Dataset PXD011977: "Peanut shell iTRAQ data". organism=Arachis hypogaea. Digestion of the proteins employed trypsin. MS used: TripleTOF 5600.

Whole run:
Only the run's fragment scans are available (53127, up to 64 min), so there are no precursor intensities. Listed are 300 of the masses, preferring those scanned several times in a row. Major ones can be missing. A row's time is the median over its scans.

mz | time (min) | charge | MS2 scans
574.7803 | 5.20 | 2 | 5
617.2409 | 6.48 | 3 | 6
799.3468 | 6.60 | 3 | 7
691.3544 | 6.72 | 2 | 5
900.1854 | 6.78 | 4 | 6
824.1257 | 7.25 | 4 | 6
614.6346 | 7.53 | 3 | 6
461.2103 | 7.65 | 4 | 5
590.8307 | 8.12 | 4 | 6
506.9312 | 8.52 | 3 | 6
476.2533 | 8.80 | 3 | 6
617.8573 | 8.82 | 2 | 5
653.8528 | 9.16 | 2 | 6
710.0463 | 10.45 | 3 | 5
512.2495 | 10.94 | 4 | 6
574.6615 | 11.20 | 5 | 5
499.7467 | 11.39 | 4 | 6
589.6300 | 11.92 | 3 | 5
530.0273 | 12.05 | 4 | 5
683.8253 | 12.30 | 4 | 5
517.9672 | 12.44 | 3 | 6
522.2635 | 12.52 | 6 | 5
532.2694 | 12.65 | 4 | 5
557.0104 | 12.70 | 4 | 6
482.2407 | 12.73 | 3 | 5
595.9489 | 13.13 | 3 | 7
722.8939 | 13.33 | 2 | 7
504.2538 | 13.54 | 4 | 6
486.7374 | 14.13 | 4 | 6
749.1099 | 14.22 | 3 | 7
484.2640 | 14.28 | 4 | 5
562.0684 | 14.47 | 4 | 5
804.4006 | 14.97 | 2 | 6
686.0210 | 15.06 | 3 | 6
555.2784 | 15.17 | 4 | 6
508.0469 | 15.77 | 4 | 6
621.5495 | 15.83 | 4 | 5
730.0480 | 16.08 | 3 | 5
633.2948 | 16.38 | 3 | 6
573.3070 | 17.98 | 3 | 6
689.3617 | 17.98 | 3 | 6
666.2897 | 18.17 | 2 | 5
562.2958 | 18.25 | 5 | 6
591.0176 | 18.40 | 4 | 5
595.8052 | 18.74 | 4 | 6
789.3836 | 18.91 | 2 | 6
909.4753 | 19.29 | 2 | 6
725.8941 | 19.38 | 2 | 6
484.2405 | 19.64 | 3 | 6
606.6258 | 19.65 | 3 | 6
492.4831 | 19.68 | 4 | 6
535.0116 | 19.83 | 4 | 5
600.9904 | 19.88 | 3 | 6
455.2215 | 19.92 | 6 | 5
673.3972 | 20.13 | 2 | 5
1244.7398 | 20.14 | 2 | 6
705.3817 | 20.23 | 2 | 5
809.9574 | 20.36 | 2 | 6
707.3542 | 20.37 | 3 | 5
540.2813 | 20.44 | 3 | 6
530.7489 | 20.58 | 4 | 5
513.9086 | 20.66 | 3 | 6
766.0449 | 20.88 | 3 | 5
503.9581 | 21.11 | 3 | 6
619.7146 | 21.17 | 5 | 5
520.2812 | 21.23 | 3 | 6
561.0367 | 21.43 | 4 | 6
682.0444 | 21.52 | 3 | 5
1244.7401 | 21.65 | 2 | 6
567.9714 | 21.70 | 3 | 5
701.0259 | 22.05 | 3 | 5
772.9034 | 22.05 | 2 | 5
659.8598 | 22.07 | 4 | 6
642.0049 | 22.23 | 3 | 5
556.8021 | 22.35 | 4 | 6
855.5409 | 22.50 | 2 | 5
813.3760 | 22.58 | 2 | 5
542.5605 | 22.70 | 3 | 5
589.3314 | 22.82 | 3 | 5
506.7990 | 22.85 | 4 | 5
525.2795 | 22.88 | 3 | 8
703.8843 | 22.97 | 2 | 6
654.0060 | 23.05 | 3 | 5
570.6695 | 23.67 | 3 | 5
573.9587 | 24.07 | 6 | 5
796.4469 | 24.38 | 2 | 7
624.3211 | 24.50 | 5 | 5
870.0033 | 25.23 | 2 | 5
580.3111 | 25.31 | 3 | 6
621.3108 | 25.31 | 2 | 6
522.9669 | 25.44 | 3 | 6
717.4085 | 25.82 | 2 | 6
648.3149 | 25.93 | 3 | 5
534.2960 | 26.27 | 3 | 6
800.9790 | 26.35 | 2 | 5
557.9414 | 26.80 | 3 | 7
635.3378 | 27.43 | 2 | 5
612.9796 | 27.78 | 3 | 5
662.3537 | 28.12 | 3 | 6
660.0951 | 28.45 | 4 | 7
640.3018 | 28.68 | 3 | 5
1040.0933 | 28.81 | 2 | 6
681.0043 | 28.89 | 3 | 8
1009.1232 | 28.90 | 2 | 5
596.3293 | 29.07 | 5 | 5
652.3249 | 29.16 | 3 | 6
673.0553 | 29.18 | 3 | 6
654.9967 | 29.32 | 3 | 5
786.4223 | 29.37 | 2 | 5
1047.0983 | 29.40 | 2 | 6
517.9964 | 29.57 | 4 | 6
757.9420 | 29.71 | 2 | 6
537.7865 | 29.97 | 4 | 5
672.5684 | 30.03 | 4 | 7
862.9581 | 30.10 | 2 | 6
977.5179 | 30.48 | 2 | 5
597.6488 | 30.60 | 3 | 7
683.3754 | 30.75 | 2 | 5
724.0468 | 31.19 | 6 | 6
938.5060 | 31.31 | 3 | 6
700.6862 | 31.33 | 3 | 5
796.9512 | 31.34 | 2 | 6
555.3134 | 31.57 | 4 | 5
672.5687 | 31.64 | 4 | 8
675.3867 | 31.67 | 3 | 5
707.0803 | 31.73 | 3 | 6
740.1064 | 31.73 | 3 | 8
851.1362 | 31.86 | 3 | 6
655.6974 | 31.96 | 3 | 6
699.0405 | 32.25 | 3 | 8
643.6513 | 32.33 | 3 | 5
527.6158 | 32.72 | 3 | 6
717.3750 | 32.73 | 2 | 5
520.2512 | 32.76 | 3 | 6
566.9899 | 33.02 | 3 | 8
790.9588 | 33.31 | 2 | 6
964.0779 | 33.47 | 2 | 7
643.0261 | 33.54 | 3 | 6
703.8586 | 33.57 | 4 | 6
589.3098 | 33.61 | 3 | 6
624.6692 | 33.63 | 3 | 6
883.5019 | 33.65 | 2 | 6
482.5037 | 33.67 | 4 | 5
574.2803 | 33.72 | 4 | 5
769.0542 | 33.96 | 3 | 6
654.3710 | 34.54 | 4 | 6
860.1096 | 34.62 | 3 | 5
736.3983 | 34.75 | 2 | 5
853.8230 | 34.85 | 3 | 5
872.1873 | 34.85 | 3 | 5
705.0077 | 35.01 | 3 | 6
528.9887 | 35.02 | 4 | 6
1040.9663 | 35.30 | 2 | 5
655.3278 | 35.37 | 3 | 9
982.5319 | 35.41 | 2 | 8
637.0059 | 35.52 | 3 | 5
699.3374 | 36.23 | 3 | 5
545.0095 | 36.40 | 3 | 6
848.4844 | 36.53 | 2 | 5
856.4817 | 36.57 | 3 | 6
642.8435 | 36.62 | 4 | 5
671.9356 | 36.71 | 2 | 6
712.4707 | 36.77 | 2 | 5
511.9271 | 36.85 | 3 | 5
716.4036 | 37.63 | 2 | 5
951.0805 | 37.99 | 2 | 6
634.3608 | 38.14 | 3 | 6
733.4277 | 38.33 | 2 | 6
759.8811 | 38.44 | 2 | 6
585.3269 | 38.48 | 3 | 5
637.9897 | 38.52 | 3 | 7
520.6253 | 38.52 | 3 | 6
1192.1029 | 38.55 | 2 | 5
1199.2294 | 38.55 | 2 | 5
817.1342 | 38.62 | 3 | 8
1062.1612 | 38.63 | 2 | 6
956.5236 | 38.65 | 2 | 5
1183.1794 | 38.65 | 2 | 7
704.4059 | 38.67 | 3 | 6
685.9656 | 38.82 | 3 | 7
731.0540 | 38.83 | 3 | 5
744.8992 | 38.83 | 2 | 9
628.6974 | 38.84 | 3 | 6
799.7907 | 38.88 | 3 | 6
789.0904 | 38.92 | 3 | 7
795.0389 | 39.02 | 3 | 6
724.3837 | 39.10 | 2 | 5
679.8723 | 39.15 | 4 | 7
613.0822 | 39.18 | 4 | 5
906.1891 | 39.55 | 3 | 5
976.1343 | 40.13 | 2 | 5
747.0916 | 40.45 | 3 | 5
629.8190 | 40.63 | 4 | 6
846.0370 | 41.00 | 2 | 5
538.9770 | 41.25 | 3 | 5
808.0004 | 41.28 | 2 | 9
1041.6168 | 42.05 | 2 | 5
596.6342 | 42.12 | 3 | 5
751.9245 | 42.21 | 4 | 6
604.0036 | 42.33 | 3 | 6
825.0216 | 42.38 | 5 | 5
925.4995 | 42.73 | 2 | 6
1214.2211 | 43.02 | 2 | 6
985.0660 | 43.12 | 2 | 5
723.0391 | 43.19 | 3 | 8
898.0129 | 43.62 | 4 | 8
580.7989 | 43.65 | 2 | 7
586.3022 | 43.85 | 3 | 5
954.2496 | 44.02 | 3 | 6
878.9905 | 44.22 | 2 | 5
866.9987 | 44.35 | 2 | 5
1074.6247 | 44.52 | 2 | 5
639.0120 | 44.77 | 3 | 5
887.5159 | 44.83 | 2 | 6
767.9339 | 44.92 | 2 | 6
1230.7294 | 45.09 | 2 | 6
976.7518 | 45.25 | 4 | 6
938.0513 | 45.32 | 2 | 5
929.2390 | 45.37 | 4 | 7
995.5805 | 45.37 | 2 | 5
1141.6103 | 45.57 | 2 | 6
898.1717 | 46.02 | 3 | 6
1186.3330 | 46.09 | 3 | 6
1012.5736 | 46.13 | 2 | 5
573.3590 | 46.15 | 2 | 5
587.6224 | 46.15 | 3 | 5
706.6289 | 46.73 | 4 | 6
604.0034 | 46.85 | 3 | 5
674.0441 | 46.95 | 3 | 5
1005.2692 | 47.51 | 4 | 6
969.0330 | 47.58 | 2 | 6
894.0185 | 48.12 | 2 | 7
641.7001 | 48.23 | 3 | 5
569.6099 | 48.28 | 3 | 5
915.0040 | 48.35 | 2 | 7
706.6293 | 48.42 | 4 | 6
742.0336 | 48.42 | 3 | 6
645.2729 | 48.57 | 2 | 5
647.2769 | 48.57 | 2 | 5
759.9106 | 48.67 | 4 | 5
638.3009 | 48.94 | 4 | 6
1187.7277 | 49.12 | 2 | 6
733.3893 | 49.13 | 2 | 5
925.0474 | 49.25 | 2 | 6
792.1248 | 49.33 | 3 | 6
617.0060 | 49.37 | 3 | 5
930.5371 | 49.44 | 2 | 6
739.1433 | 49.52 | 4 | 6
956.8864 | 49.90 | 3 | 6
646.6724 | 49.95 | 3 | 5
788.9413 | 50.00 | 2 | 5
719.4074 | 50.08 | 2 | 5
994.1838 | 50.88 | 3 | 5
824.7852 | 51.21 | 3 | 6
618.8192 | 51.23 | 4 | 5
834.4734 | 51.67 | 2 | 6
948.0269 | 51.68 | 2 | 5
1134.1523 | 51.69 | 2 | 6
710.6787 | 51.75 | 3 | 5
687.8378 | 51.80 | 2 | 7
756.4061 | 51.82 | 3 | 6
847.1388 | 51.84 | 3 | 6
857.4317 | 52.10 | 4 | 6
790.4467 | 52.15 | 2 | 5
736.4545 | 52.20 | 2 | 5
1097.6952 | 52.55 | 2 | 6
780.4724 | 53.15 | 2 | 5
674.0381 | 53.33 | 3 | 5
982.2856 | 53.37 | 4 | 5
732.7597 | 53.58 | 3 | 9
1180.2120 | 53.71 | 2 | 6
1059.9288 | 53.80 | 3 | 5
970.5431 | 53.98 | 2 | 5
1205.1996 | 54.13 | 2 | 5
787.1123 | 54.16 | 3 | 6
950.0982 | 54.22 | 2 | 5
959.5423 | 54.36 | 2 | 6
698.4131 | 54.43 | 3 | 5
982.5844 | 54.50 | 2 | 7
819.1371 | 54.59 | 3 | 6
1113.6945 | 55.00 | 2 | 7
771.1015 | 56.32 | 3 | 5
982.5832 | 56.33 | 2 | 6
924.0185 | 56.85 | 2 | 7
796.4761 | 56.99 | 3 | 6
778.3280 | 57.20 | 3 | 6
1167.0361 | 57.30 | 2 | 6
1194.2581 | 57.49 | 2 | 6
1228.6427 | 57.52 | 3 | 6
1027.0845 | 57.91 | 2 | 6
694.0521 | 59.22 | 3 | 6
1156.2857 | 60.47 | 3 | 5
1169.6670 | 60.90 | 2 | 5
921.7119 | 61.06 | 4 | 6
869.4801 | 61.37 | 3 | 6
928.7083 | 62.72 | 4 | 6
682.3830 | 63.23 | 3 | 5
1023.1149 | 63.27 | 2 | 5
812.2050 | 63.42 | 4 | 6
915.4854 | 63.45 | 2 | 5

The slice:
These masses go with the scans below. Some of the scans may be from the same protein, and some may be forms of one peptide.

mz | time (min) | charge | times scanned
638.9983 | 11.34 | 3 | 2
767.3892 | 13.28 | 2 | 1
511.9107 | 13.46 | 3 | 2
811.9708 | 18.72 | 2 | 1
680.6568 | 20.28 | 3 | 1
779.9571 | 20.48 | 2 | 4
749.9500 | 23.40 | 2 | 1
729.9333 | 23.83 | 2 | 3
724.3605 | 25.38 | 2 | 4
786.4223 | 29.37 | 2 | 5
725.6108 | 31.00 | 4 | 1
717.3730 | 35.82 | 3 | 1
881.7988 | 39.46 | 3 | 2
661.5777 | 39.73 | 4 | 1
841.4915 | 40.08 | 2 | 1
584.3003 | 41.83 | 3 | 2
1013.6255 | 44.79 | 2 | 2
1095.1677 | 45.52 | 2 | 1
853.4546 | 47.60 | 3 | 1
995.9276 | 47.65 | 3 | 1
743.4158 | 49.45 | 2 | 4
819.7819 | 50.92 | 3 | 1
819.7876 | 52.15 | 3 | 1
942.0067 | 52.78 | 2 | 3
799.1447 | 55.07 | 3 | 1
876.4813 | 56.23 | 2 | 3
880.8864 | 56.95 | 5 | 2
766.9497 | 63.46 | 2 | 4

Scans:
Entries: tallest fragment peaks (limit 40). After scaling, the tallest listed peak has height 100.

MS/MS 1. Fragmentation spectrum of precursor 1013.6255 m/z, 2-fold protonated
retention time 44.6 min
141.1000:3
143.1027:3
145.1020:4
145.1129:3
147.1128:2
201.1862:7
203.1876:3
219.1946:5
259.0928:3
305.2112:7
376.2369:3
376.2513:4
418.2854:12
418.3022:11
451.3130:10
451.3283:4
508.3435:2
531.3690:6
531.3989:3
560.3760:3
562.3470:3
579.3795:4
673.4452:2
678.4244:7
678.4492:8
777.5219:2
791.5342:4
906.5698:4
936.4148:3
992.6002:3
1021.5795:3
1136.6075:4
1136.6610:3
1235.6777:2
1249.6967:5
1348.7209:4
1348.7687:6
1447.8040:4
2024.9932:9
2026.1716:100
Hits:
#1 [+304.2054]-ILFLDDDIVVQK[+304.2054] (0.99)
Peak annotations: {"451.3130": "y1 +K[+304.2054]", "579.3795": "y2 +Q", "777.5219": "y4 +VV", "1235.6777": "y8", "418.3022": "b1 +[+304.2054]-I", "678.4492": "b3 +LF", "791.5342": "b4 +L", "906.5698": "b5 +D", "1021.5795": "b6 +D", "1136.6075": "b7 +D", "1249.6967": "b8 +I", "1348.7687": "b9 +V", "562.3470": "y2-NH3", "305.2112": "whole tag"}

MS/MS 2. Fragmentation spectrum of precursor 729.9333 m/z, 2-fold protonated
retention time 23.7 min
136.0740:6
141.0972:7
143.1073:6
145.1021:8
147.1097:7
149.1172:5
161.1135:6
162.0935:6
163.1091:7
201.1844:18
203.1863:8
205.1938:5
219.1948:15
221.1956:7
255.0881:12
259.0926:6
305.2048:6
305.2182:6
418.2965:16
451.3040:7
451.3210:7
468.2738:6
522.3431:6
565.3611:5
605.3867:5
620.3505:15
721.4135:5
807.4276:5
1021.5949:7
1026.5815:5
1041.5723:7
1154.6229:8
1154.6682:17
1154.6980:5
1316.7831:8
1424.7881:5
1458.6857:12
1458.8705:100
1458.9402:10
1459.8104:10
Hits:
#1 [+304.2054]-ISDFGLAK[+304.2054] (0.80)
#2 [+304.2054]-LSDFGLAK[+304.2054] (0.05)
The I/L forms fit the peaks equally well.
Peak annotations for the first candidate: {"451.3210": "y1 +K[+304.2054]", "1041.5723": "y7", "418.2965": "b1 +[+304.2054]-I", "620.3505": "b3 +SD", "1458.8705": "parent"}

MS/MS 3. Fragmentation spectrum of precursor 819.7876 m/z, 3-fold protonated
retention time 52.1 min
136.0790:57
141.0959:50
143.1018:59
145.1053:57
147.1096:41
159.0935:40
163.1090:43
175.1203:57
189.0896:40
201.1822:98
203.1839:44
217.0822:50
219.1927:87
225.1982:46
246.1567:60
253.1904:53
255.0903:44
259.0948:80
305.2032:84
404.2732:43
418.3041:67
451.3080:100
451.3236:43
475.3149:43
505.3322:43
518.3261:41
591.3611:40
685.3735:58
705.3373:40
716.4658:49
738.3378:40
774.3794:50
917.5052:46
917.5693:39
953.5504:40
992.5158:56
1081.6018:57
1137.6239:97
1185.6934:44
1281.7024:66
Hits:
#1 [+304.2054]-RFPTFQAELAAAAYQALER (0.75)
#2 [+304.2054]-IHPEK[+304.2054]DPNLSGLGC[+57.0215]RR (0.05)
Another sequence also explains some of the peaks.
Peak annotations for the first candidate: {"175.1203": "y1 +R", "992.5158": "y9", "953.5504": "b5", "1081.6018": "b6 +Q", "1281.7024": "b8 +AE", "591.3611": "b2-NH3"}

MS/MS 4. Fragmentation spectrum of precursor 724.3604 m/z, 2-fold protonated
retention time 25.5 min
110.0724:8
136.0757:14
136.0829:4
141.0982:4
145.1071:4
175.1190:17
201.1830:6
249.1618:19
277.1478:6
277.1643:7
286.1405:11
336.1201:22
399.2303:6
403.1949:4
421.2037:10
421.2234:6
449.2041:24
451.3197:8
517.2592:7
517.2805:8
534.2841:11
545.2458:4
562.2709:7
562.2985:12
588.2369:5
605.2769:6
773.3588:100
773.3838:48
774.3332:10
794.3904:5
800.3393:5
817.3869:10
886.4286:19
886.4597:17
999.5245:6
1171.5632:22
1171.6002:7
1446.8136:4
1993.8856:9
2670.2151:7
Hits:
#1 IYGDIIPAPMSDR (0.99)
Peak annotations: {"175.1190": "y1 +R", "605.2769": "y5", "773.3588": "y7 +PA", "886.4597": "y8 +I", "999.5245": "y9 +I", "1171.5632": "y11 +GD", "449.2041": "b4", "588.2369": "y5-NH3", "249.1618": "a2", "286.1405": "int. GDI", "336.1201": "int. YGD", "136.0757": "imm(Y)"}

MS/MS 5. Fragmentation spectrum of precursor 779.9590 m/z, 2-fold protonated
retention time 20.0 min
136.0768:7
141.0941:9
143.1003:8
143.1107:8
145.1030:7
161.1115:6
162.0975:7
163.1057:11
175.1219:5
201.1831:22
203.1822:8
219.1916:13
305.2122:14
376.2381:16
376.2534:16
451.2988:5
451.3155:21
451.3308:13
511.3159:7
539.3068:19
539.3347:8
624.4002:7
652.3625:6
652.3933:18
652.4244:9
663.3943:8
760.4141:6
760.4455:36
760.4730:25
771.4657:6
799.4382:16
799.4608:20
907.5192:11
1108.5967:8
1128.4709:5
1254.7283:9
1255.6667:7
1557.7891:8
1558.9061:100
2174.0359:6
Hits:
#1 [+304.2054]-AYLFPPDK[+304.2054] (0.99)
Peak annotations: {"451.3155": "y1 +K[+304.2054]", "663.3943": "y3 +PD", "760.4455": "y4 +P", "907.5192": "y5 +F", "539.3068": "b2 +[+304.2054]-AY", "652.3933": "b3 +L", "799.4608": "b4 +F", "1108.5967": "b7 +PPD", "511.3159": "a2", "624.4002": "a3", "771.4657": "a4", "1558.9061": "parent", "136.0768": "imm(Y)", "305.2122": "whole tag"}

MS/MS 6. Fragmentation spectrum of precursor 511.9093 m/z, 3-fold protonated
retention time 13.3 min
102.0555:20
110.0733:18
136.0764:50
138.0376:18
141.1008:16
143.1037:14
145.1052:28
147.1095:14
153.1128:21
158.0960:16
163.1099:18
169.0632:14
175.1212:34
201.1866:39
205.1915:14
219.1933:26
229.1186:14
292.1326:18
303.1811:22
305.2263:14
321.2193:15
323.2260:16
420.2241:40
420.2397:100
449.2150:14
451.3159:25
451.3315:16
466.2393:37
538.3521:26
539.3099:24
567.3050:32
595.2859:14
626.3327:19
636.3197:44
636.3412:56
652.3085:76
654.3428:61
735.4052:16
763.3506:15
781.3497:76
Hits:
#1 [+304.2054]-DFSVEGEYQR (0.99)
Peak annotations: {"175.1212": "y1 +R", "303.1811": "y2 +Q", "466.2393": "y3 +Y", "595.2859": "y4 +E", "652.3085": "y5 +G", "781.3497": "y6 +E", "420.2397": "b1 +[+304.2054]-D", "567.3050": "b2 +F", "654.3428": "b3 +S", "449.2150": "y3-NH3", "763.3506": "y6-H2O", "636.3197": "b3-H2O", "735.4052": "b4-H2O", "539.3099": "a2", "626.3327": "a3", "229.1186": "int. VE", "292.1326": "int. YQ", "102.0555": "imm(E)", "136.0764": "imm(Y)"}

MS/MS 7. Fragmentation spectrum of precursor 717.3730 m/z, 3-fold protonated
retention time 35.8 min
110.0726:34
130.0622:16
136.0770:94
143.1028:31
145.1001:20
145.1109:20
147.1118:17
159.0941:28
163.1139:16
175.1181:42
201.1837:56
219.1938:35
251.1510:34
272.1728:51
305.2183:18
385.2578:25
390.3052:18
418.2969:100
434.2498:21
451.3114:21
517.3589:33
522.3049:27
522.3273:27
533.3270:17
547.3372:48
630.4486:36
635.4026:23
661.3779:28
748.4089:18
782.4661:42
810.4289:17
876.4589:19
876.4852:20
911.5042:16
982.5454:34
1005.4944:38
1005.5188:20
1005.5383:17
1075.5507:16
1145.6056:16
Hits:
#1 [+304.2054]-LEGGSQEYAEFLHLPR (0.99)
Peak annotations: {"175.1181": "y1 +R", "272.1728": "y2 +P", "385.2578": "y3 +L", "522.3049": "y4 +H", "635.4026": "y5 +L", "782.4661": "y6 +F", "911.5042": "y7 +E", "982.5454": "y8 +A", "1145.6056": "y9 +Y", "418.2969": "b1 +[+304.2054]-L", "547.3372": "b2 +E", "661.3779": "b4 +GG", "748.4089": "b5 +S", "876.4852": "b6 +Q", "1005.5188": "b7 +E", "390.3052": "a1", "251.1510": "int. LH", "110.0726": "imm(H)", "136.0770": "imm(Y)"}

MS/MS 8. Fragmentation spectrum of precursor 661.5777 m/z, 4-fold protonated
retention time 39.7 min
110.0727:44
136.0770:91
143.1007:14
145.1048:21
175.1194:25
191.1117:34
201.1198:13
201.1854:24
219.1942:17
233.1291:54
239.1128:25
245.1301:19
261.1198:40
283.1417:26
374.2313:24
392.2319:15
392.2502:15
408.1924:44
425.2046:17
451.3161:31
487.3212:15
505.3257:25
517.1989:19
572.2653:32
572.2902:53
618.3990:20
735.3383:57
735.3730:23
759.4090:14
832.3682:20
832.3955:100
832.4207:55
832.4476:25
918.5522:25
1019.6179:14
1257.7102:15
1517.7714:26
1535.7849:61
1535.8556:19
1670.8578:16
Hits:
#1 [+304.2054]-SLLTAQTHTYDYLPYFYSR (0.99)
Peak annotations: {"175.1194": "y1 +R", "572.2902": "y4 +FYS", "735.3383": "y5 +Y", "832.3955": "y6 +P", "392.2502": "b1 +[+304.2054]-S", "505.3257": "b2 +L", "918.5522": "b6", "1019.6179": "b7 +T", "1257.7102": "b9 +HT", "1535.7849": "b11 +YD", "408.1924": "y3-NH3", "487.3212": "b2-H2O", "1517.7714": "b11-H2O", "759.4090": "b11-H2O²⁺", "239.1128": "int. TH", "110.0727": "imm(H)", "136.0770": "imm(Y)"}

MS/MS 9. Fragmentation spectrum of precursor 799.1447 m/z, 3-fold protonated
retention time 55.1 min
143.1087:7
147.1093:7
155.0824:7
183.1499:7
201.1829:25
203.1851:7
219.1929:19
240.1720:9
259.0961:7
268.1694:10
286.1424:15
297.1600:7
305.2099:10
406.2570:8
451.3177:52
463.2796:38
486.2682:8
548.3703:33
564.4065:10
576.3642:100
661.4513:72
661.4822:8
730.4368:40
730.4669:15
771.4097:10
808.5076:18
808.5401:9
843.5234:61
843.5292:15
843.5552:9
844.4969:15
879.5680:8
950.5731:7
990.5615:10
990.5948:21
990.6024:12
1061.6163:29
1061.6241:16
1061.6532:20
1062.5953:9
Hits:
#1 [+304.2054]-TGIPGIFAIGDVAAFPLK[+304.2054] (0.99)
Peak annotations: {"451.3177": "y1 +K[+304.2054]", "564.4065": "y2 +L", "661.4513": "y3 +P", "808.5076": "y4 +F", "879.5680": "y5 +A", "406.2570": "b1 +[+304.2054]-T", "463.2796": "b2 +G", "576.3642": "b3 +I", "730.4368": "b5 +PG", "843.5234": "b6 +I", "990.5948": "b7 +F", "1061.6241": "b8 +A", "548.3703": "a3", "155.0824": "int. PG", "486.2682": "int. PGIFA", "305.2099": "whole tag"}

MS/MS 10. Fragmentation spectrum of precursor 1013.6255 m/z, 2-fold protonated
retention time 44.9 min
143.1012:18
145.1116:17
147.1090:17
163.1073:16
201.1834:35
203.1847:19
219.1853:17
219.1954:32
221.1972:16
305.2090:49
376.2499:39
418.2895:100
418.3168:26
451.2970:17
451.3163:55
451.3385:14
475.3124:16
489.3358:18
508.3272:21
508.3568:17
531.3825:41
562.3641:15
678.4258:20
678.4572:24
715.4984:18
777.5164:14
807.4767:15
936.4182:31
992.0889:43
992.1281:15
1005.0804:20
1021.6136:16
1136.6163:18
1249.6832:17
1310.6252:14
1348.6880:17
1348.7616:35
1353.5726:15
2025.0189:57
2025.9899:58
Same precursor as scan 1 and at about the same time. Shared peaks include scan 1's b3, b7, b8, b9, y1 and y4.
Hits:
#1 [+304.2054]-ILFLDDDIVVQK[+304.2054] (0.99)
Peak annotations: {"451.3163": "y1 +K[+304.2054]", "777.5164": "y4 +VVQ", "418.2895": "b1 +[+304.2054]-I", "531.3825": "b2 +L", "678.4572": "b3 +F", "1136.6163": "b7", "1249.6832": "b8 +I", "1348.7616": "b9 +V", "1005.0804": "parent-NH3²⁺"}

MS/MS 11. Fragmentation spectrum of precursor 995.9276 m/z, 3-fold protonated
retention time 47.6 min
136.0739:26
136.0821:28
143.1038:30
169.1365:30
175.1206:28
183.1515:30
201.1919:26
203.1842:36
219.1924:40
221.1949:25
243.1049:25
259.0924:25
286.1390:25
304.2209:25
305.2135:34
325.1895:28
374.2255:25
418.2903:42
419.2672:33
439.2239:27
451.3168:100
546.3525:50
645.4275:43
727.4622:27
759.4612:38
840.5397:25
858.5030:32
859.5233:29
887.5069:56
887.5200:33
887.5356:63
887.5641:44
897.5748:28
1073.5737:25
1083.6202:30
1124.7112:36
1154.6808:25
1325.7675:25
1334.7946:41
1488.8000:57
Hits:
#1 [+304.2054]-LQVNQPVAGNYYPINLGIYLK[+304.2054] (0.99)
Peak annotations: {"451.3168": "y1 +K[+304.2054]", "727.4622": "y3 +YL", "840.5397": "y4 +I", "897.5748": "y5 +G", "1124.7112": "y7 +NL", "418.2903": "b1 +[+304.2054]-L", "546.3525": "b2 +Q", "645.4275": "b3 +V", "759.4612": "b4 +N", "887.5200": "b5 +Q", "1154.6808": "b8 +PVA", "1488.8000": "b11 +GNY", "859.5233": "a5", "136.0739": "imm(Y)", "305.2135": "whole tag"}

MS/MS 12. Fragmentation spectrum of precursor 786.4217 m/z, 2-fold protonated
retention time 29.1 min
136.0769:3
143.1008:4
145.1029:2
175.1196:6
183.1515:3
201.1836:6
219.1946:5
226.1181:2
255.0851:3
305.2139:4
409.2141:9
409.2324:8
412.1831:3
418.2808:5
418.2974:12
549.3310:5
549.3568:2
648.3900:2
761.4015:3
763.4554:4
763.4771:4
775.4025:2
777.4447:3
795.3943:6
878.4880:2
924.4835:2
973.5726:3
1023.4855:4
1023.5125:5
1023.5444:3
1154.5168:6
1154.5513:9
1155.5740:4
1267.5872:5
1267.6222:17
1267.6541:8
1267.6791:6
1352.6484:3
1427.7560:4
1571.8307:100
Hits:
#1 [+304.2054]-LMVETGLDAYR (0.98)
Peak annotations: {"175.1196": "y1 +R", "409.2141": "y3 +AY", "795.3943": "y7", "1023.5125": "y9 +VE", "1154.5513": "y10 +M", "418.2974": "b1 +[+304.2054]-L", "549.3310": "b2 +M", "777.4447": "b4 +VE", "878.4880": "b5 +T", "1571.8307": "parent", "136.0769": "imm(Y)", "305.2139": "whole tag"}

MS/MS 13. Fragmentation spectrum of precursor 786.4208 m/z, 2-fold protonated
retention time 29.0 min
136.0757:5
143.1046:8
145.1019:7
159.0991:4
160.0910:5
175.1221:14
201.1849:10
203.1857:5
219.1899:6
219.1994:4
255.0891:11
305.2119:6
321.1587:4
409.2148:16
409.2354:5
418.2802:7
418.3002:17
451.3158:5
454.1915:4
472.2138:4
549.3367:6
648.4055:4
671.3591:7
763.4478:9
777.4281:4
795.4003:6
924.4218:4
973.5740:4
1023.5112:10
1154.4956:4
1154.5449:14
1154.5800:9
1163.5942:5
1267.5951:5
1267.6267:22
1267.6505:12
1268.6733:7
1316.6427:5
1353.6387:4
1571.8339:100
Same precursor as scan 12 and at about the same time. The peaks in common include that scan's b1, b2, y1, y3, y7, y9 and y10.
Hits:
#1 [+304.2054]-LMVETGLDAYR (0.90)
#2 [+304.2054]-LMVESGLEAYR (0.05)
Another sequence also explains some of the peaks.
Peak annotations for the first candidate: {"175.1221": "y1 +R", "409.2148": "y3 +AY", "795.4003": "y7", "1023.5112": "y9 +VE", "1154.5449": "y10 +M", "418.3002": "b1 +[+304.2054]-L", "549.3367": "b2 +M", "648.4055": "b3 +V", "321.1587": "y2-NH3", "777.4281": "parent-H2O²⁺", "1571.8339": "parent", "136.0757": "imm(Y)", "305.2119": "whole tag"}

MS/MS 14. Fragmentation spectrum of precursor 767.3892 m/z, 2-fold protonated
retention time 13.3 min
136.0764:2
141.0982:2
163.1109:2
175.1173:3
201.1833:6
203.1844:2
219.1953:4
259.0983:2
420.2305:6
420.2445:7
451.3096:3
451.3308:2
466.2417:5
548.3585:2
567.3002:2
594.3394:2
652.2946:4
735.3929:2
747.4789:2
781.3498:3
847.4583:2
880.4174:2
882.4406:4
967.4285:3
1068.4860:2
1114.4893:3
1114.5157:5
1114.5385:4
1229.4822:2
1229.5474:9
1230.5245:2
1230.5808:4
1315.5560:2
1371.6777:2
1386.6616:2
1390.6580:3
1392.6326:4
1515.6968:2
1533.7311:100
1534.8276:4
The same neutral mass as scan 6, in a different charge state and at about the same time. The peaks in common include that scan's b1, b2, y1, y3, y5 and y6.
Hits:
#1 [+304.2054]-DFSVEGEYQR (0.99)
Peak annotations: {"175.1173": "y1 +R", "466.2417": "y3 +YQ", "652.2946": "y5 +GE", "781.3498": "y6 +E", "880.4174": "y7 +V", "1114.5157": "y9 +FS", "420.2445": "b1 +[+304.2054]-D", "567.3002": "b2 +F", "882.4406": "b5 +SVE", "735.3929": "b4-H2O", "136.0764": "imm(Y)"}

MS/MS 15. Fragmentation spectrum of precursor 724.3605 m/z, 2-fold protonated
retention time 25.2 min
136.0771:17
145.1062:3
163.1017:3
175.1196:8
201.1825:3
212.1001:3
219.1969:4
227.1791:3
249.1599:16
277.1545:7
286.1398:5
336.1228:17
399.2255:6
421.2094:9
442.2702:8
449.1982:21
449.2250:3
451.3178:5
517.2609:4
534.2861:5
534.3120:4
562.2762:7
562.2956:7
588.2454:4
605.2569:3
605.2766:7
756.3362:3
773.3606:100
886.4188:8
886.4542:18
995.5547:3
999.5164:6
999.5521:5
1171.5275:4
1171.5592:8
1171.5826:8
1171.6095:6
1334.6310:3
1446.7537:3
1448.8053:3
The same precursor as scan 4 and at about the same time. Recurring here: that scan's b4, y1, y5, y7, y8, y9 and y11.
Hits:
#1 IYGDIIPAPMSDR (0.99)
Peak annotations: {"175.1196": "y1 +R", "605.2766": "y5", "773.3606": "y7 +PA", "886.4542": "y8 +I", "999.5164": "y9 +I", "1171.5826": "y11 +GD", "1334.6310": "y12 +Y", "277.1545": "b2 +IY", "449.1982": "b4 +GD", "562.2956": "b5 +I", "588.2454": "y5-NH3", "756.3362": "y7-NH3", "249.1599": "a2", "421.2094": "a4", "286.1398": "int. GDI", "399.2255": "int. GDII", "136.0771": "imm(Y)"}

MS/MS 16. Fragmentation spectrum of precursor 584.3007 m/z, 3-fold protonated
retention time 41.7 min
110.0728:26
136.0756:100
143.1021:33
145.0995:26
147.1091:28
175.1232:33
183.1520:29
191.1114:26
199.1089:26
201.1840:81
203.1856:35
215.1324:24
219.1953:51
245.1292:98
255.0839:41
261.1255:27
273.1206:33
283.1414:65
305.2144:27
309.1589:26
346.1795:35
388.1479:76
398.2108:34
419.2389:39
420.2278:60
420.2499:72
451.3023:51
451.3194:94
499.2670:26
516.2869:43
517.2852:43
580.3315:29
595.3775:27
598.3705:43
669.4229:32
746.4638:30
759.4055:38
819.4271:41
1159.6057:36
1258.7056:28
Hits:
#1 [+304.2054]-DPIEIDFTPPFR (0.90)
Peak annotations: {"419.2389": "y3 +PFR", "516.2869": "y4 +P", "517.2852": "b2 +[+304.2054]-DP", "759.4055": "b4 +IE", "499.2670": "y4-NH3", "305.2144": "whole tag"}

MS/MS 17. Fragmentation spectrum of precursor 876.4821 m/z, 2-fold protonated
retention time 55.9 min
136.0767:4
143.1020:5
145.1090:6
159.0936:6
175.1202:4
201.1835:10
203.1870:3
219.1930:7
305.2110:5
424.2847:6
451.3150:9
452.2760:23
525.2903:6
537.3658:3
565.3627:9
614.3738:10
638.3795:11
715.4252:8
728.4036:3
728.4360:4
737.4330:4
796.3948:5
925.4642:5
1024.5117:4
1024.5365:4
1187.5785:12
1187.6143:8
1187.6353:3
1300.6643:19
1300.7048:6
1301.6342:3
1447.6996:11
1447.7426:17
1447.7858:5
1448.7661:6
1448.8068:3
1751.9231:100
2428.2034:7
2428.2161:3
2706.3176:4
Hits:
#1 [+304.2054]-FIYVEQAFFQR (0.99)
Peak annotations: {"175.1202": "y1 +R", "796.3948": "y6", "925.4642": "y7 +E", "1024.5117": "y8 +V", "1187.5785": "y9 +Y", "1300.6643": "y10 +I", "452.2760": "b1 +[+304.2054]-F", "565.3627": "b2 +I", "728.4360": "b3 +Y", "424.2847": "a1", "537.3658": "a2", "136.0767": "imm(Y)", "305.2110": "whole tag"}

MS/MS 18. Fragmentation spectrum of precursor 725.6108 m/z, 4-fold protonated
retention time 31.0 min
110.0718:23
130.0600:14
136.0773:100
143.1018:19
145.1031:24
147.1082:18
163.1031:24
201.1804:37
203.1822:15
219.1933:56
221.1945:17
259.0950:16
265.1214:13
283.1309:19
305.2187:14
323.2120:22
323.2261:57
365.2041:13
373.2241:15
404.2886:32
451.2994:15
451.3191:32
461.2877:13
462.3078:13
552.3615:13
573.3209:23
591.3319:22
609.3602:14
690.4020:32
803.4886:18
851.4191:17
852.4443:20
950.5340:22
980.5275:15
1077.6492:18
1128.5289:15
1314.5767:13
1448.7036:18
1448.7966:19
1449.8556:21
Hits:
#1 [+304.2054]-GQTVLFVGDLSYADNYPNHDNVR via the M+1 peak (0.60)
Peak annotations: {"851.4191": "y7", "1128.5289": "y9 +NY", "1314.5767": "y11 +AD", "591.3319": "b3 +[+304.2054]-GQT", "690.4020": "b4 +V", "803.4886": "b5 +L", "573.3209": "b3-H2O", "110.0718": "imm(H)", "136.0773": "imm(Y)"}

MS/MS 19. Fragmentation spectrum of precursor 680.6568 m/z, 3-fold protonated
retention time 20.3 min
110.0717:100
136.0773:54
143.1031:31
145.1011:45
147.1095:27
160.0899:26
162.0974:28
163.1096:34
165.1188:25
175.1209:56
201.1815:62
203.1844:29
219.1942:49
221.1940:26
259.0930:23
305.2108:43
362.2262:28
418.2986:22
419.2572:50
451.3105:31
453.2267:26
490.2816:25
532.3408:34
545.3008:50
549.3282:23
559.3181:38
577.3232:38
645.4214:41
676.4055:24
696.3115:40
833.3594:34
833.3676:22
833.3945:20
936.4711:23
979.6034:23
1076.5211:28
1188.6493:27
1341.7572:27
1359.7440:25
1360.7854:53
Hits:
#1 [+304.2054]-GQSVEMGTIHAGDFMR (0.90)
Peak annotations: {"175.1209": "y1 +R", "453.2267": "y3 +FM", "696.3115": "y6 +AGD", "833.3676": "y7 +H", "577.3232": "b3 +[+304.2054]-GQS", "936.4711": "b6 +VEM", "559.3181": "b3-H2O", "1076.5211": "b8-H2O", "549.3282": "a3", "110.0717": "imm(H)", "305.2108": "whole tag"}

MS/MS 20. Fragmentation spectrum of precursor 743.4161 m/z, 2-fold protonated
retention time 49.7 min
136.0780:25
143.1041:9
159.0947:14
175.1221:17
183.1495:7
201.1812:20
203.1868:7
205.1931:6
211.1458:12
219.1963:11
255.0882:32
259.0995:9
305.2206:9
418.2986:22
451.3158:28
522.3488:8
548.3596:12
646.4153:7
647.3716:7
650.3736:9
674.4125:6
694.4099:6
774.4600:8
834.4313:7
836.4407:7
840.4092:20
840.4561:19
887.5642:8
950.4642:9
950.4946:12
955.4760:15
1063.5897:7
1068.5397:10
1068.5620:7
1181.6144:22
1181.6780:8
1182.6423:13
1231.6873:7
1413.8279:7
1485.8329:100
Hits:
#1 [+304.2054]-LIDGALNYFR (0.90)
Peak annotations: {"175.1221": "y1 +R", "840.4561": "y7", "955.4760": "y8 +D", "1068.5397": "y9 +I", "418.2986": "b1 +[+304.2054]-L", "646.4153": "b3 +ID", "774.4600": "b5 +GA", "887.5642": "b6 +L", "136.0780": "imm(Y)"}

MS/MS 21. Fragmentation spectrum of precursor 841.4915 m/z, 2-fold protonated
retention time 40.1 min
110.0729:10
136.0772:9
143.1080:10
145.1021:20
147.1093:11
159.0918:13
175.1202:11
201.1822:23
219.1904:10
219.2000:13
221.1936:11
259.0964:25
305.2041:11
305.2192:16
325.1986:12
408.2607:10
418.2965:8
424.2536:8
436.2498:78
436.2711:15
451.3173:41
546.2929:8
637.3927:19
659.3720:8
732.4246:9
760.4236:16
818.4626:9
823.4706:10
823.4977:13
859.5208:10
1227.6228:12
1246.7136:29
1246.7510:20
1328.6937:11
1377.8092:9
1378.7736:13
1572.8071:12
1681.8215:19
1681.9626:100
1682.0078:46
Hits:
#1 [+304.2054]-MPNIVWWK[+304.2054] (0.98)
Peak annotations: {"451.3173": "y1 +K[+304.2054]", "637.3927": "y2 +W", "823.4706": "y3 +W", "1246.7136": "y7", "436.2498": "b1 +[+304.2054]-M", "760.4236": "b4 +PNI", "1681.9626": "parent", "424.2536": "int. PNIV", "159.0918": "imm(W)"}

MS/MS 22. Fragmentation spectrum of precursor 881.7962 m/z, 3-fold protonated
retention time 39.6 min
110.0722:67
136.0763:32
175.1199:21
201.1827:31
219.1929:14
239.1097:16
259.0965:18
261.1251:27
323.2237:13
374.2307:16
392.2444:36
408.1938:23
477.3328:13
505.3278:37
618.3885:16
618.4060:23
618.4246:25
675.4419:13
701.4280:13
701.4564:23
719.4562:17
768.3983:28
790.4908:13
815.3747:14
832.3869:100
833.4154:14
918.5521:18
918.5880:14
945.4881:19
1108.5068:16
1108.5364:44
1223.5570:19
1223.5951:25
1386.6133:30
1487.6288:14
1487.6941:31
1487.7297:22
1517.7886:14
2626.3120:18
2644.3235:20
The same neutral mass as scan 8, in a different charge state and at about the same time. Recurring here: that scan's b1, b2, b6, y1 and y6.
Hits:
#1 [+304.2054]-SLLTAQTHTYDYLPYFYSR (0.99)
Peak annotations: {"175.1199": "y1 +R", "832.3869": "y6", "945.4881": "y7 +L", "1108.5364": "y8 +Y", "1223.5570": "y9 +D", "1386.6133": "y10 +Y", "1487.6941": "y11 +T", "392.2444": "b1 +[+304.2054]-S", "505.3278": "b2 +L", "618.4060": "b3 +L", "719.4562": "b4 +T", "790.4908": "b5 +A", "918.5521": "b6 +Q", "768.3983": "b11²⁺", "408.1938": "y3-NH3", "815.3747": "y6-NH3", "701.4564": "b4-H2O", "1517.7886": "b11-H2O", "477.3328": "a2", "110.0722": "imm(H)", "136.0763": "imm(Y)"}

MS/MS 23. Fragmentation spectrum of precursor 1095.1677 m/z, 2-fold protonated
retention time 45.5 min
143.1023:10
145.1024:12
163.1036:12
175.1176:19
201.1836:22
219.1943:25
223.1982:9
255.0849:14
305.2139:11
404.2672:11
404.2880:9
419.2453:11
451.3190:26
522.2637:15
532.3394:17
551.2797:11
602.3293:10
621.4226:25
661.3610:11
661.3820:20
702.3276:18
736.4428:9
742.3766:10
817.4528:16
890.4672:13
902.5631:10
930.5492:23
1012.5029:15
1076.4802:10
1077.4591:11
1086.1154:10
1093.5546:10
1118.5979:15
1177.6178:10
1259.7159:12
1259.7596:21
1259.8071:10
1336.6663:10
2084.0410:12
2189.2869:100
Hits:
#1 [+304.2054]-NLEVGIPALLEDGIK[+304.2054] (0.90)
Peak annotations: {"451.3190": "y1 +K[+304.2054]", "621.4226": "y3 +GI", "736.4428": "y4 +D", "1259.7596": "y9", "532.3394": "b2 +[+304.2054]-NL", "661.3820": "b3 +E", "930.5492": "b6 +VGI", "902.5631": "a6", "2189.2869": "parent", "305.2139": "whole tag"}

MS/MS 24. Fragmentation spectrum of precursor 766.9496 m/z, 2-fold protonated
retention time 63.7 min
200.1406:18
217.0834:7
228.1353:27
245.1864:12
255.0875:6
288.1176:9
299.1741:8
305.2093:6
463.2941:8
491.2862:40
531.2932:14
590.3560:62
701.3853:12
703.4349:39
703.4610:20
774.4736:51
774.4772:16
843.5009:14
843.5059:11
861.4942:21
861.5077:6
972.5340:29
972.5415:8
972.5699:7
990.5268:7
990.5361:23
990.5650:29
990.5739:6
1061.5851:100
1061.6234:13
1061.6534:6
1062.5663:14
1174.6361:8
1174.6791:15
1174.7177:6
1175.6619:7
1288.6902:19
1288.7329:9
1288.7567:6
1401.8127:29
Hits:
#1 [+304.2054]-WVLASEALNLL (0.99)
Peak annotations: {"245.1864": "y2 +LL", "491.2862": "b1 +[+304.2054]-W", "590.3560": "b2 +V", "703.4349": "b3 +L", "774.4772": "b4 +A", "861.5077": "b5 +S", "990.5650": "b6 +E", "1061.5851": "b7 +A", "1174.6791": "b8 +L", "1288.7329": "b9 +N", "1401.8127": "b10 +L", "843.5009": "b5-H2O", "972.5415": "b6-H2O", "463.2941": "a1", "228.1353": "int. LN", "288.1176": "int. ASE", "305.2093": "whole tag"}

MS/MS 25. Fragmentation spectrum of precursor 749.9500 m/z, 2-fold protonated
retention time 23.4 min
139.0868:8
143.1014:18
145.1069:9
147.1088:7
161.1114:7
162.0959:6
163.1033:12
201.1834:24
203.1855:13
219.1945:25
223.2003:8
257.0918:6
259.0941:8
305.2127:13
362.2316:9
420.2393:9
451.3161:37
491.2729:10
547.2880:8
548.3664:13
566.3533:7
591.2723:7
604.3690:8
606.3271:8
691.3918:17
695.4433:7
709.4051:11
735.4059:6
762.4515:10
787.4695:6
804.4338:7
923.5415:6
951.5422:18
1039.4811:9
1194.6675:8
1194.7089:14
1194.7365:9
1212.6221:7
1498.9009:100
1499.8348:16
Hits:
#1 [+304.2054]-GELSIFPK[+304.2054] (0.99)
Peak annotations: {"451.3161": "y1 +K[+304.2054]", "548.3664": "y2 +P", "695.4433": "y3 +F", "362.2316": "b1 +[+304.2054]-G", "491.2729": "b2 +E", "604.3690": "b3 +L", "691.3918": "b4 +S", "951.5422": "b6 +IF", "923.5415": "a6", "1498.9009": "parent", "305.2127": "whole tag"}

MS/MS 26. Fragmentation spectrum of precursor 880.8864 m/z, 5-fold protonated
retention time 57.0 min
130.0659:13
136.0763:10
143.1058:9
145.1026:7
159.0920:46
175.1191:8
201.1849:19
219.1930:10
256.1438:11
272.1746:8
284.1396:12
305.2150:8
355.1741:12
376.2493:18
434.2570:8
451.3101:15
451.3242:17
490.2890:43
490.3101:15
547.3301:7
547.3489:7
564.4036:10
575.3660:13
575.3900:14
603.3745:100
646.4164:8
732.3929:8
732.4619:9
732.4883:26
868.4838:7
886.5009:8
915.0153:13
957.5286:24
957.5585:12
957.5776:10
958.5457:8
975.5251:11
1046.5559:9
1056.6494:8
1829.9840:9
Hits:
#1 [+304.2054]-ANIPWAVEQNSTTLEWLVQSPPAFHTFGELPAIK[+304.2054] (0.90)
Peak annotations: {"451.3242": "y1 +K[+304.2054]", "564.4036": "y2 +I", "732.4883": "y4 +PA", "915.0153": "y14²⁺", "958.5457": "y15²⁺ +S", "376.2493": "b1 +[+304.2054]-A", "490.2890": "b2 +N", "603.3745": "b3 +I", "886.5009": "b5 +PW", "957.5585": "b6 +A", "1829.9840": "b14", "957.5776": "y6-NH3", "868.4838": "b5-H2O", "575.3900": "a3", "256.1438": "int. PW-CO", "284.1396": "int. PW", "355.1741": "int. PWA", "159.0920": "imm(W)", "305.2150": "whole tag"}

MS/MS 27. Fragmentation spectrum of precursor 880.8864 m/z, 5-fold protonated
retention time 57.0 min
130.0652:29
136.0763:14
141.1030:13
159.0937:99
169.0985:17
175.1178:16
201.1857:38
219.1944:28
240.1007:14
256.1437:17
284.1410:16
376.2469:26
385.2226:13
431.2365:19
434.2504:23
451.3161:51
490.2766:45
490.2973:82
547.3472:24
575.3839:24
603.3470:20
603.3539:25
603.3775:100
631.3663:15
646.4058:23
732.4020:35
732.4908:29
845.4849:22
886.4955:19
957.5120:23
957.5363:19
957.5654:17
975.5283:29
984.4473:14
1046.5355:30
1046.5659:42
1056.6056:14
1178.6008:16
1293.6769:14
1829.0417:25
Same precursor as scan 26 and at about the same time. The peaks in common include that scan's b1, b2, b3, b5, y1 and y4.
Hits:
#1 [+304.2054]-ANIPWAVEQNSTTLEWLVQSPPAFHTFGELPAIK[+304.2054] (0.90)
Peak annotations: {"451.3161": "y1 +K[+304.2054]", "732.4908": "y4 +PAI", "1829.0417": "y14", "376.2469": "b1 +[+304.2054]-A", "490.2973": "b2 +N", "603.3775": "b3 +I", "886.4955": "b5 +PW", "957.5363": "b6 +A", "1056.6056": "b7 +V", "631.3663": "y9-H2O²⁺", "575.3839": "a3", "159.0937": "imm(W)"}

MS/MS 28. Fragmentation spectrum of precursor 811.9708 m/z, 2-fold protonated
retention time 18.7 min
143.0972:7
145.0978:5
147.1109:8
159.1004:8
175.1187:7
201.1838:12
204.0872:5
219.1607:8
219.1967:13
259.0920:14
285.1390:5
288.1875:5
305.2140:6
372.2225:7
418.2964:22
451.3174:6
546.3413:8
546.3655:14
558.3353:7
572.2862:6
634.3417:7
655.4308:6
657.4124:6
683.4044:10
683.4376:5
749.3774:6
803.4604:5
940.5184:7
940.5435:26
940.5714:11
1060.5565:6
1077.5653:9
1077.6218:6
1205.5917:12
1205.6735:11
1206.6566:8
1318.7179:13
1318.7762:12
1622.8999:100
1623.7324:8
Hits:
#1 [+304.2054]-LQHPWVGIVNR (0.99)
Peak annotations: {"175.1187": "y1 +R", "558.3353": "y5", "657.4124": "y6 +V", "940.5435": "y8 +PW", "1205.6735": "y10 +QH", "418.2964": "b1 +[+304.2054]-L", "546.3655": "b2 +Q", "683.4044": "b3 +H", "1060.5565": "y9-NH3", "655.4308": "a3", "803.4604": "parent-NH3²⁺", "305.2140": "whole tag"}

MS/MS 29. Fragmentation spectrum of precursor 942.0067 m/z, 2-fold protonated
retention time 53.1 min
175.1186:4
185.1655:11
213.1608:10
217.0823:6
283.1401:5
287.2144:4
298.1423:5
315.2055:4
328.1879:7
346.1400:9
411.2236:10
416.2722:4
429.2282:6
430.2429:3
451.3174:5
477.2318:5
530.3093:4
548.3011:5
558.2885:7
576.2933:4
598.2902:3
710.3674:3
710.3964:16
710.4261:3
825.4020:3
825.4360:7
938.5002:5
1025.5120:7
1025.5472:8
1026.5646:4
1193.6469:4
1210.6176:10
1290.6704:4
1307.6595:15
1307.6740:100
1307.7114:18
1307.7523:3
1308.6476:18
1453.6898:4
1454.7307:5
Hits: none found

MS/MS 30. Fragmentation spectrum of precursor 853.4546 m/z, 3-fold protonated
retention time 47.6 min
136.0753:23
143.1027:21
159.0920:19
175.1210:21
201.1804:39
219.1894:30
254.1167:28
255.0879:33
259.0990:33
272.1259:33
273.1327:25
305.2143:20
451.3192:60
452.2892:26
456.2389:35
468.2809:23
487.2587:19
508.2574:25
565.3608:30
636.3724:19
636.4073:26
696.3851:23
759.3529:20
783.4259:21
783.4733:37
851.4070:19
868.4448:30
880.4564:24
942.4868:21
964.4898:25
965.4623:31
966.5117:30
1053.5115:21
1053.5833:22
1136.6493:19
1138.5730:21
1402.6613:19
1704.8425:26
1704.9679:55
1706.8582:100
Hits:
#1 [+304.2054]-YGVGADVSPLMTVLNYSQPSR (0.90)
Peak annotations: {"175.1210": "y1 +R", "487.2587": "y4 +QPS", "851.4070": "y7 +NYS", "964.4898": "y8 +L", "468.2809": "b1 +[+304.2054]-Y", "966.5117": "b7", "136.0753": "imm(Y)", "305.2143": "whole tag"}

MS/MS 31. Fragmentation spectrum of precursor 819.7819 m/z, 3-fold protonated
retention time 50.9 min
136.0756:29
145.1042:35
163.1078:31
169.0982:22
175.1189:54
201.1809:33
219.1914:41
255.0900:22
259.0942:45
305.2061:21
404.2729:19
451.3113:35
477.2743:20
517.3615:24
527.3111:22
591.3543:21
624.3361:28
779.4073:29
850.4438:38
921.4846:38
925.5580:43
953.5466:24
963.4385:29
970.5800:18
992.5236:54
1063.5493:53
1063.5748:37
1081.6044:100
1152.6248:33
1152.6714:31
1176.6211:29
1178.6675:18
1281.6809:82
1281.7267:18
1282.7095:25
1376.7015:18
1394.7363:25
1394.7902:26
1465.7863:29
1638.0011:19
Hits:
#1 [+304.2054]-RFPTFQAELAAAAYQALER (0.99)
Peak annotations: {"175.1189": "y1 +R", "779.4073": "y6", "850.4438": "y7 +A", "921.4846": "y8 +A", "992.5236": "y9 +A", "1063.5493": "y10 +A", "1176.6211": "y11 +L", "1376.7015": "y13 +AE", "953.5466": "b5", "477.2743": "b5²⁺", "1081.6044": "b6 +Q", "1152.6248": "b7 +A", "1281.6809": "b8 +E", "1394.7902": "b9 +L", "1465.7863": "b10 +A", "591.3543": "b2-NH3", "925.5580": "a5", "136.0756": "imm(Y)"}

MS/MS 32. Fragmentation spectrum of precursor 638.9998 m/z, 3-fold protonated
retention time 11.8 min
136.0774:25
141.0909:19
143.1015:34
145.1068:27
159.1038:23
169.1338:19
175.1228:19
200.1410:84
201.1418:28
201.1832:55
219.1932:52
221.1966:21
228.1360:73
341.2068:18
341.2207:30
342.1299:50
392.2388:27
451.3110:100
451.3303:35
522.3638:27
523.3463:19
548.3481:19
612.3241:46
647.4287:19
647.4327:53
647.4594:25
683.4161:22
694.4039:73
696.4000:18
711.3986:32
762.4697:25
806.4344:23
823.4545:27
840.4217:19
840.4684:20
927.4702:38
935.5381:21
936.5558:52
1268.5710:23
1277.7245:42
Hits:
#1 [+304.2054]-SYGVESPEDPVK[+304.2054] (0.99)
Peak annotations: {"451.3110": "y1 +K[+304.2054]", "647.4327": "y3 +PV", "762.4697": "y4 +D", "392.2388": "b1 +[+304.2054]-S", "612.3241": "b3 +YG", "711.3986": "b4 +V", "840.4217": "b5 +E", "927.4702": "b6 +S", "1268.5710": "b9 +PED", "136.0774": "imm(Y)"}

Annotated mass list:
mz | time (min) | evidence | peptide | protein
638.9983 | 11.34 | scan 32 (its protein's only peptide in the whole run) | [+304.2054]-SYGVESPEDPVK[+304.2054] | Uncharacterized protein (A0A6B9V819) (rests on one peptide)
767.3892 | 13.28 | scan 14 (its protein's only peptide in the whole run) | [+304.2054]-DFSVEGEYQR | Uncharacterized protein (A0A445DWN4) (rests on one peptide)
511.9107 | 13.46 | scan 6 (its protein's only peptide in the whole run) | [+304.2054]-DFSVEGEYQR | Uncharacterized protein (A0A445DWN4) (rests on one peptide)
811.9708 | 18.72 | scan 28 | [+304.2054]-LQHPWVGIVNR | Dynamin-related protein 1E (A0A445CUQ5)
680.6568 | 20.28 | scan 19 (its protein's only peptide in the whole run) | [+304.2054]-GQSVEMGTIHAGDFMR | TFIIB-type domain-containing protein (A0A445CLT4) (rests on one peptide)
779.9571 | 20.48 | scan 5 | [+304.2054]-AYLFPPDK[+304.2054] | monodehydroascorbate reductase (NADH) (A0A444ZZ66)
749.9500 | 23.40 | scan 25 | [+304.2054]-GELSIFPK[+304.2054] | Lysine--tRNA ligase (A0A445ENV4)
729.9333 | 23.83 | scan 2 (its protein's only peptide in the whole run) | [+304.2054]-ISDFGLAK[+304.2054] (I or L uncertain) | non-specific serine/threonine protein kinase (A0A445CHZ2) (rests on one peptide)
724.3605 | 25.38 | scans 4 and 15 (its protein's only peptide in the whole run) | IYGDIIPAPMSDR | Succinate-semialdehyde dehydrogenase (A0A445CEU3) (rests on one peptide)
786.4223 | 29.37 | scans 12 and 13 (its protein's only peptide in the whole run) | [+304.2054]-LMVETGLDAYR | Beta-glucosidase (A0A444YQV6) (rests on one peptide)
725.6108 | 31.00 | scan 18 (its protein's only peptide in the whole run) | [+304.2054]-GQTVLFVGDLSYADNYPNHDNVR via the M+1 peak (uncertain) | Purple acid phosphatase (A0A445A6R5), if the peptide is right (rests on one peptide)
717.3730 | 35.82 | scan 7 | [+304.2054]-LEGGSQEYAEFLHLPR | Dynamin-related protein 1E (A0A445CUQ5)
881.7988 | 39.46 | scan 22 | [+304.2054]-SLLTAQTHTYDYLPYFYSR | monodehydroascorbate reductase (NADH) (A0A444ZZ66)
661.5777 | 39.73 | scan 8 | [+304.2054]-SLLTAQTHTYDYLPYFYSR | monodehydroascorbate reductase (NADH) (A0A444ZZ66)
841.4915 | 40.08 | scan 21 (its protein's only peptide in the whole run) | [+304.2054]-MPNIVWWK[+304.2054] | Haloacid dehalogenase-like hydrolase domain-containing protein 3 (A0A445DI91) (rests on one peptide)
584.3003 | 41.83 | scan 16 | [+304.2054]-DPIEIDFTPPFR | Lysine--tRNA ligase (A0A445ENV4)
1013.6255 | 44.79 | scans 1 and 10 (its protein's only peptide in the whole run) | [+304.2054]-ILFLDDDIVVQK[+304.2054] | Hexosyltransferase (A0A444X6T2) (rests on one peptide)
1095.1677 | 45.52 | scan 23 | [+304.2054]-NLEVGIPALLEDGIK[+304.2054] | Carboxypeptidase (A0A445EDI6)
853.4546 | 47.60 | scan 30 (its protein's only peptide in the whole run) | [+304.2054]-YGVGADVSPLMTVLNYSQPSR | Uncharacterized protein (A0A445EJL5) (rests on one peptide)
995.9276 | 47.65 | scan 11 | [+304.2054]-LQVNQPVAGNYYPINLGIYLK[+304.2054] | Alpha-mannosidase (A0A445C1T6)
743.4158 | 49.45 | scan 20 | [+304.2054]-LIDGALNYFR | Dynamin-related protein 1E (A0A445CUQ5)
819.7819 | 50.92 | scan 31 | [+304.2054]-RFPTFQAELAAAAYQALER | Dynamin-related protein 1E (A0A445CUQ5)
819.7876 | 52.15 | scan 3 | [+304.2054]-RFPTFQAELAAAAYQALER (uncertain) | Dynamin-related protein 1E (A0A445CUQ5), if the peptide is right
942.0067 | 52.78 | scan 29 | unknown | -
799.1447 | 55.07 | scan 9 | [+304.2054]-TGIPGIFAIGDVAAFPLK[+304.2054] | monodehydroascorbate reductase (NADH) (A0A444ZZ66)
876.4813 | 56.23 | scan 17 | [+304.2054]-FIYVEQAFFQR | Alpha-mannosidase (A0A445C1T6)
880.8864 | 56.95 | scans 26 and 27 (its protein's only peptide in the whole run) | [+304.2054]-ANIPWAVEQNSTTLEWLVQSPPAFHTFGELPAIK[+304.2054] | cox1 (rests on one peptide)
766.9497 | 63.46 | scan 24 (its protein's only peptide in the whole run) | [+304.2054]-WVLASEALNLL | Agenet domain-containing protein (A0A445BL74) (rests on one peptide)

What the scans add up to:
- Scans 5, 8, 9 and 22: 3 peptides of monodehydroascorbate reductase (NADH) (Ahy_B03g064228, A0A444ZZ66). These scans cover residues 108-115, 341-358 and 382-400 of its 497 residues.
- Scans 7, 20, 28 and 31: 4 peptides of Dynamin-related protein 1E (Ahy_A06g029976, A0A445CUQ5). These scans cover residues 84-99, 238-248, 415-424 and 454-472 of its 614 residues. Scan 3 may belong here too.
- Scans 11 and 17: 2 peptides of Alpha-mannosidase (Ahy_A08g041172, A0A445C1T6). These scans cover residues 100-110 and 769-789 of its 1019 residues.
- Scans 16 and 25: 2 peptides of Lysine--tRNA ligase (Ahy_A01g001534, A0A445ENV4). These scans cover residues 225-232 and 438-449 of its 632 residues.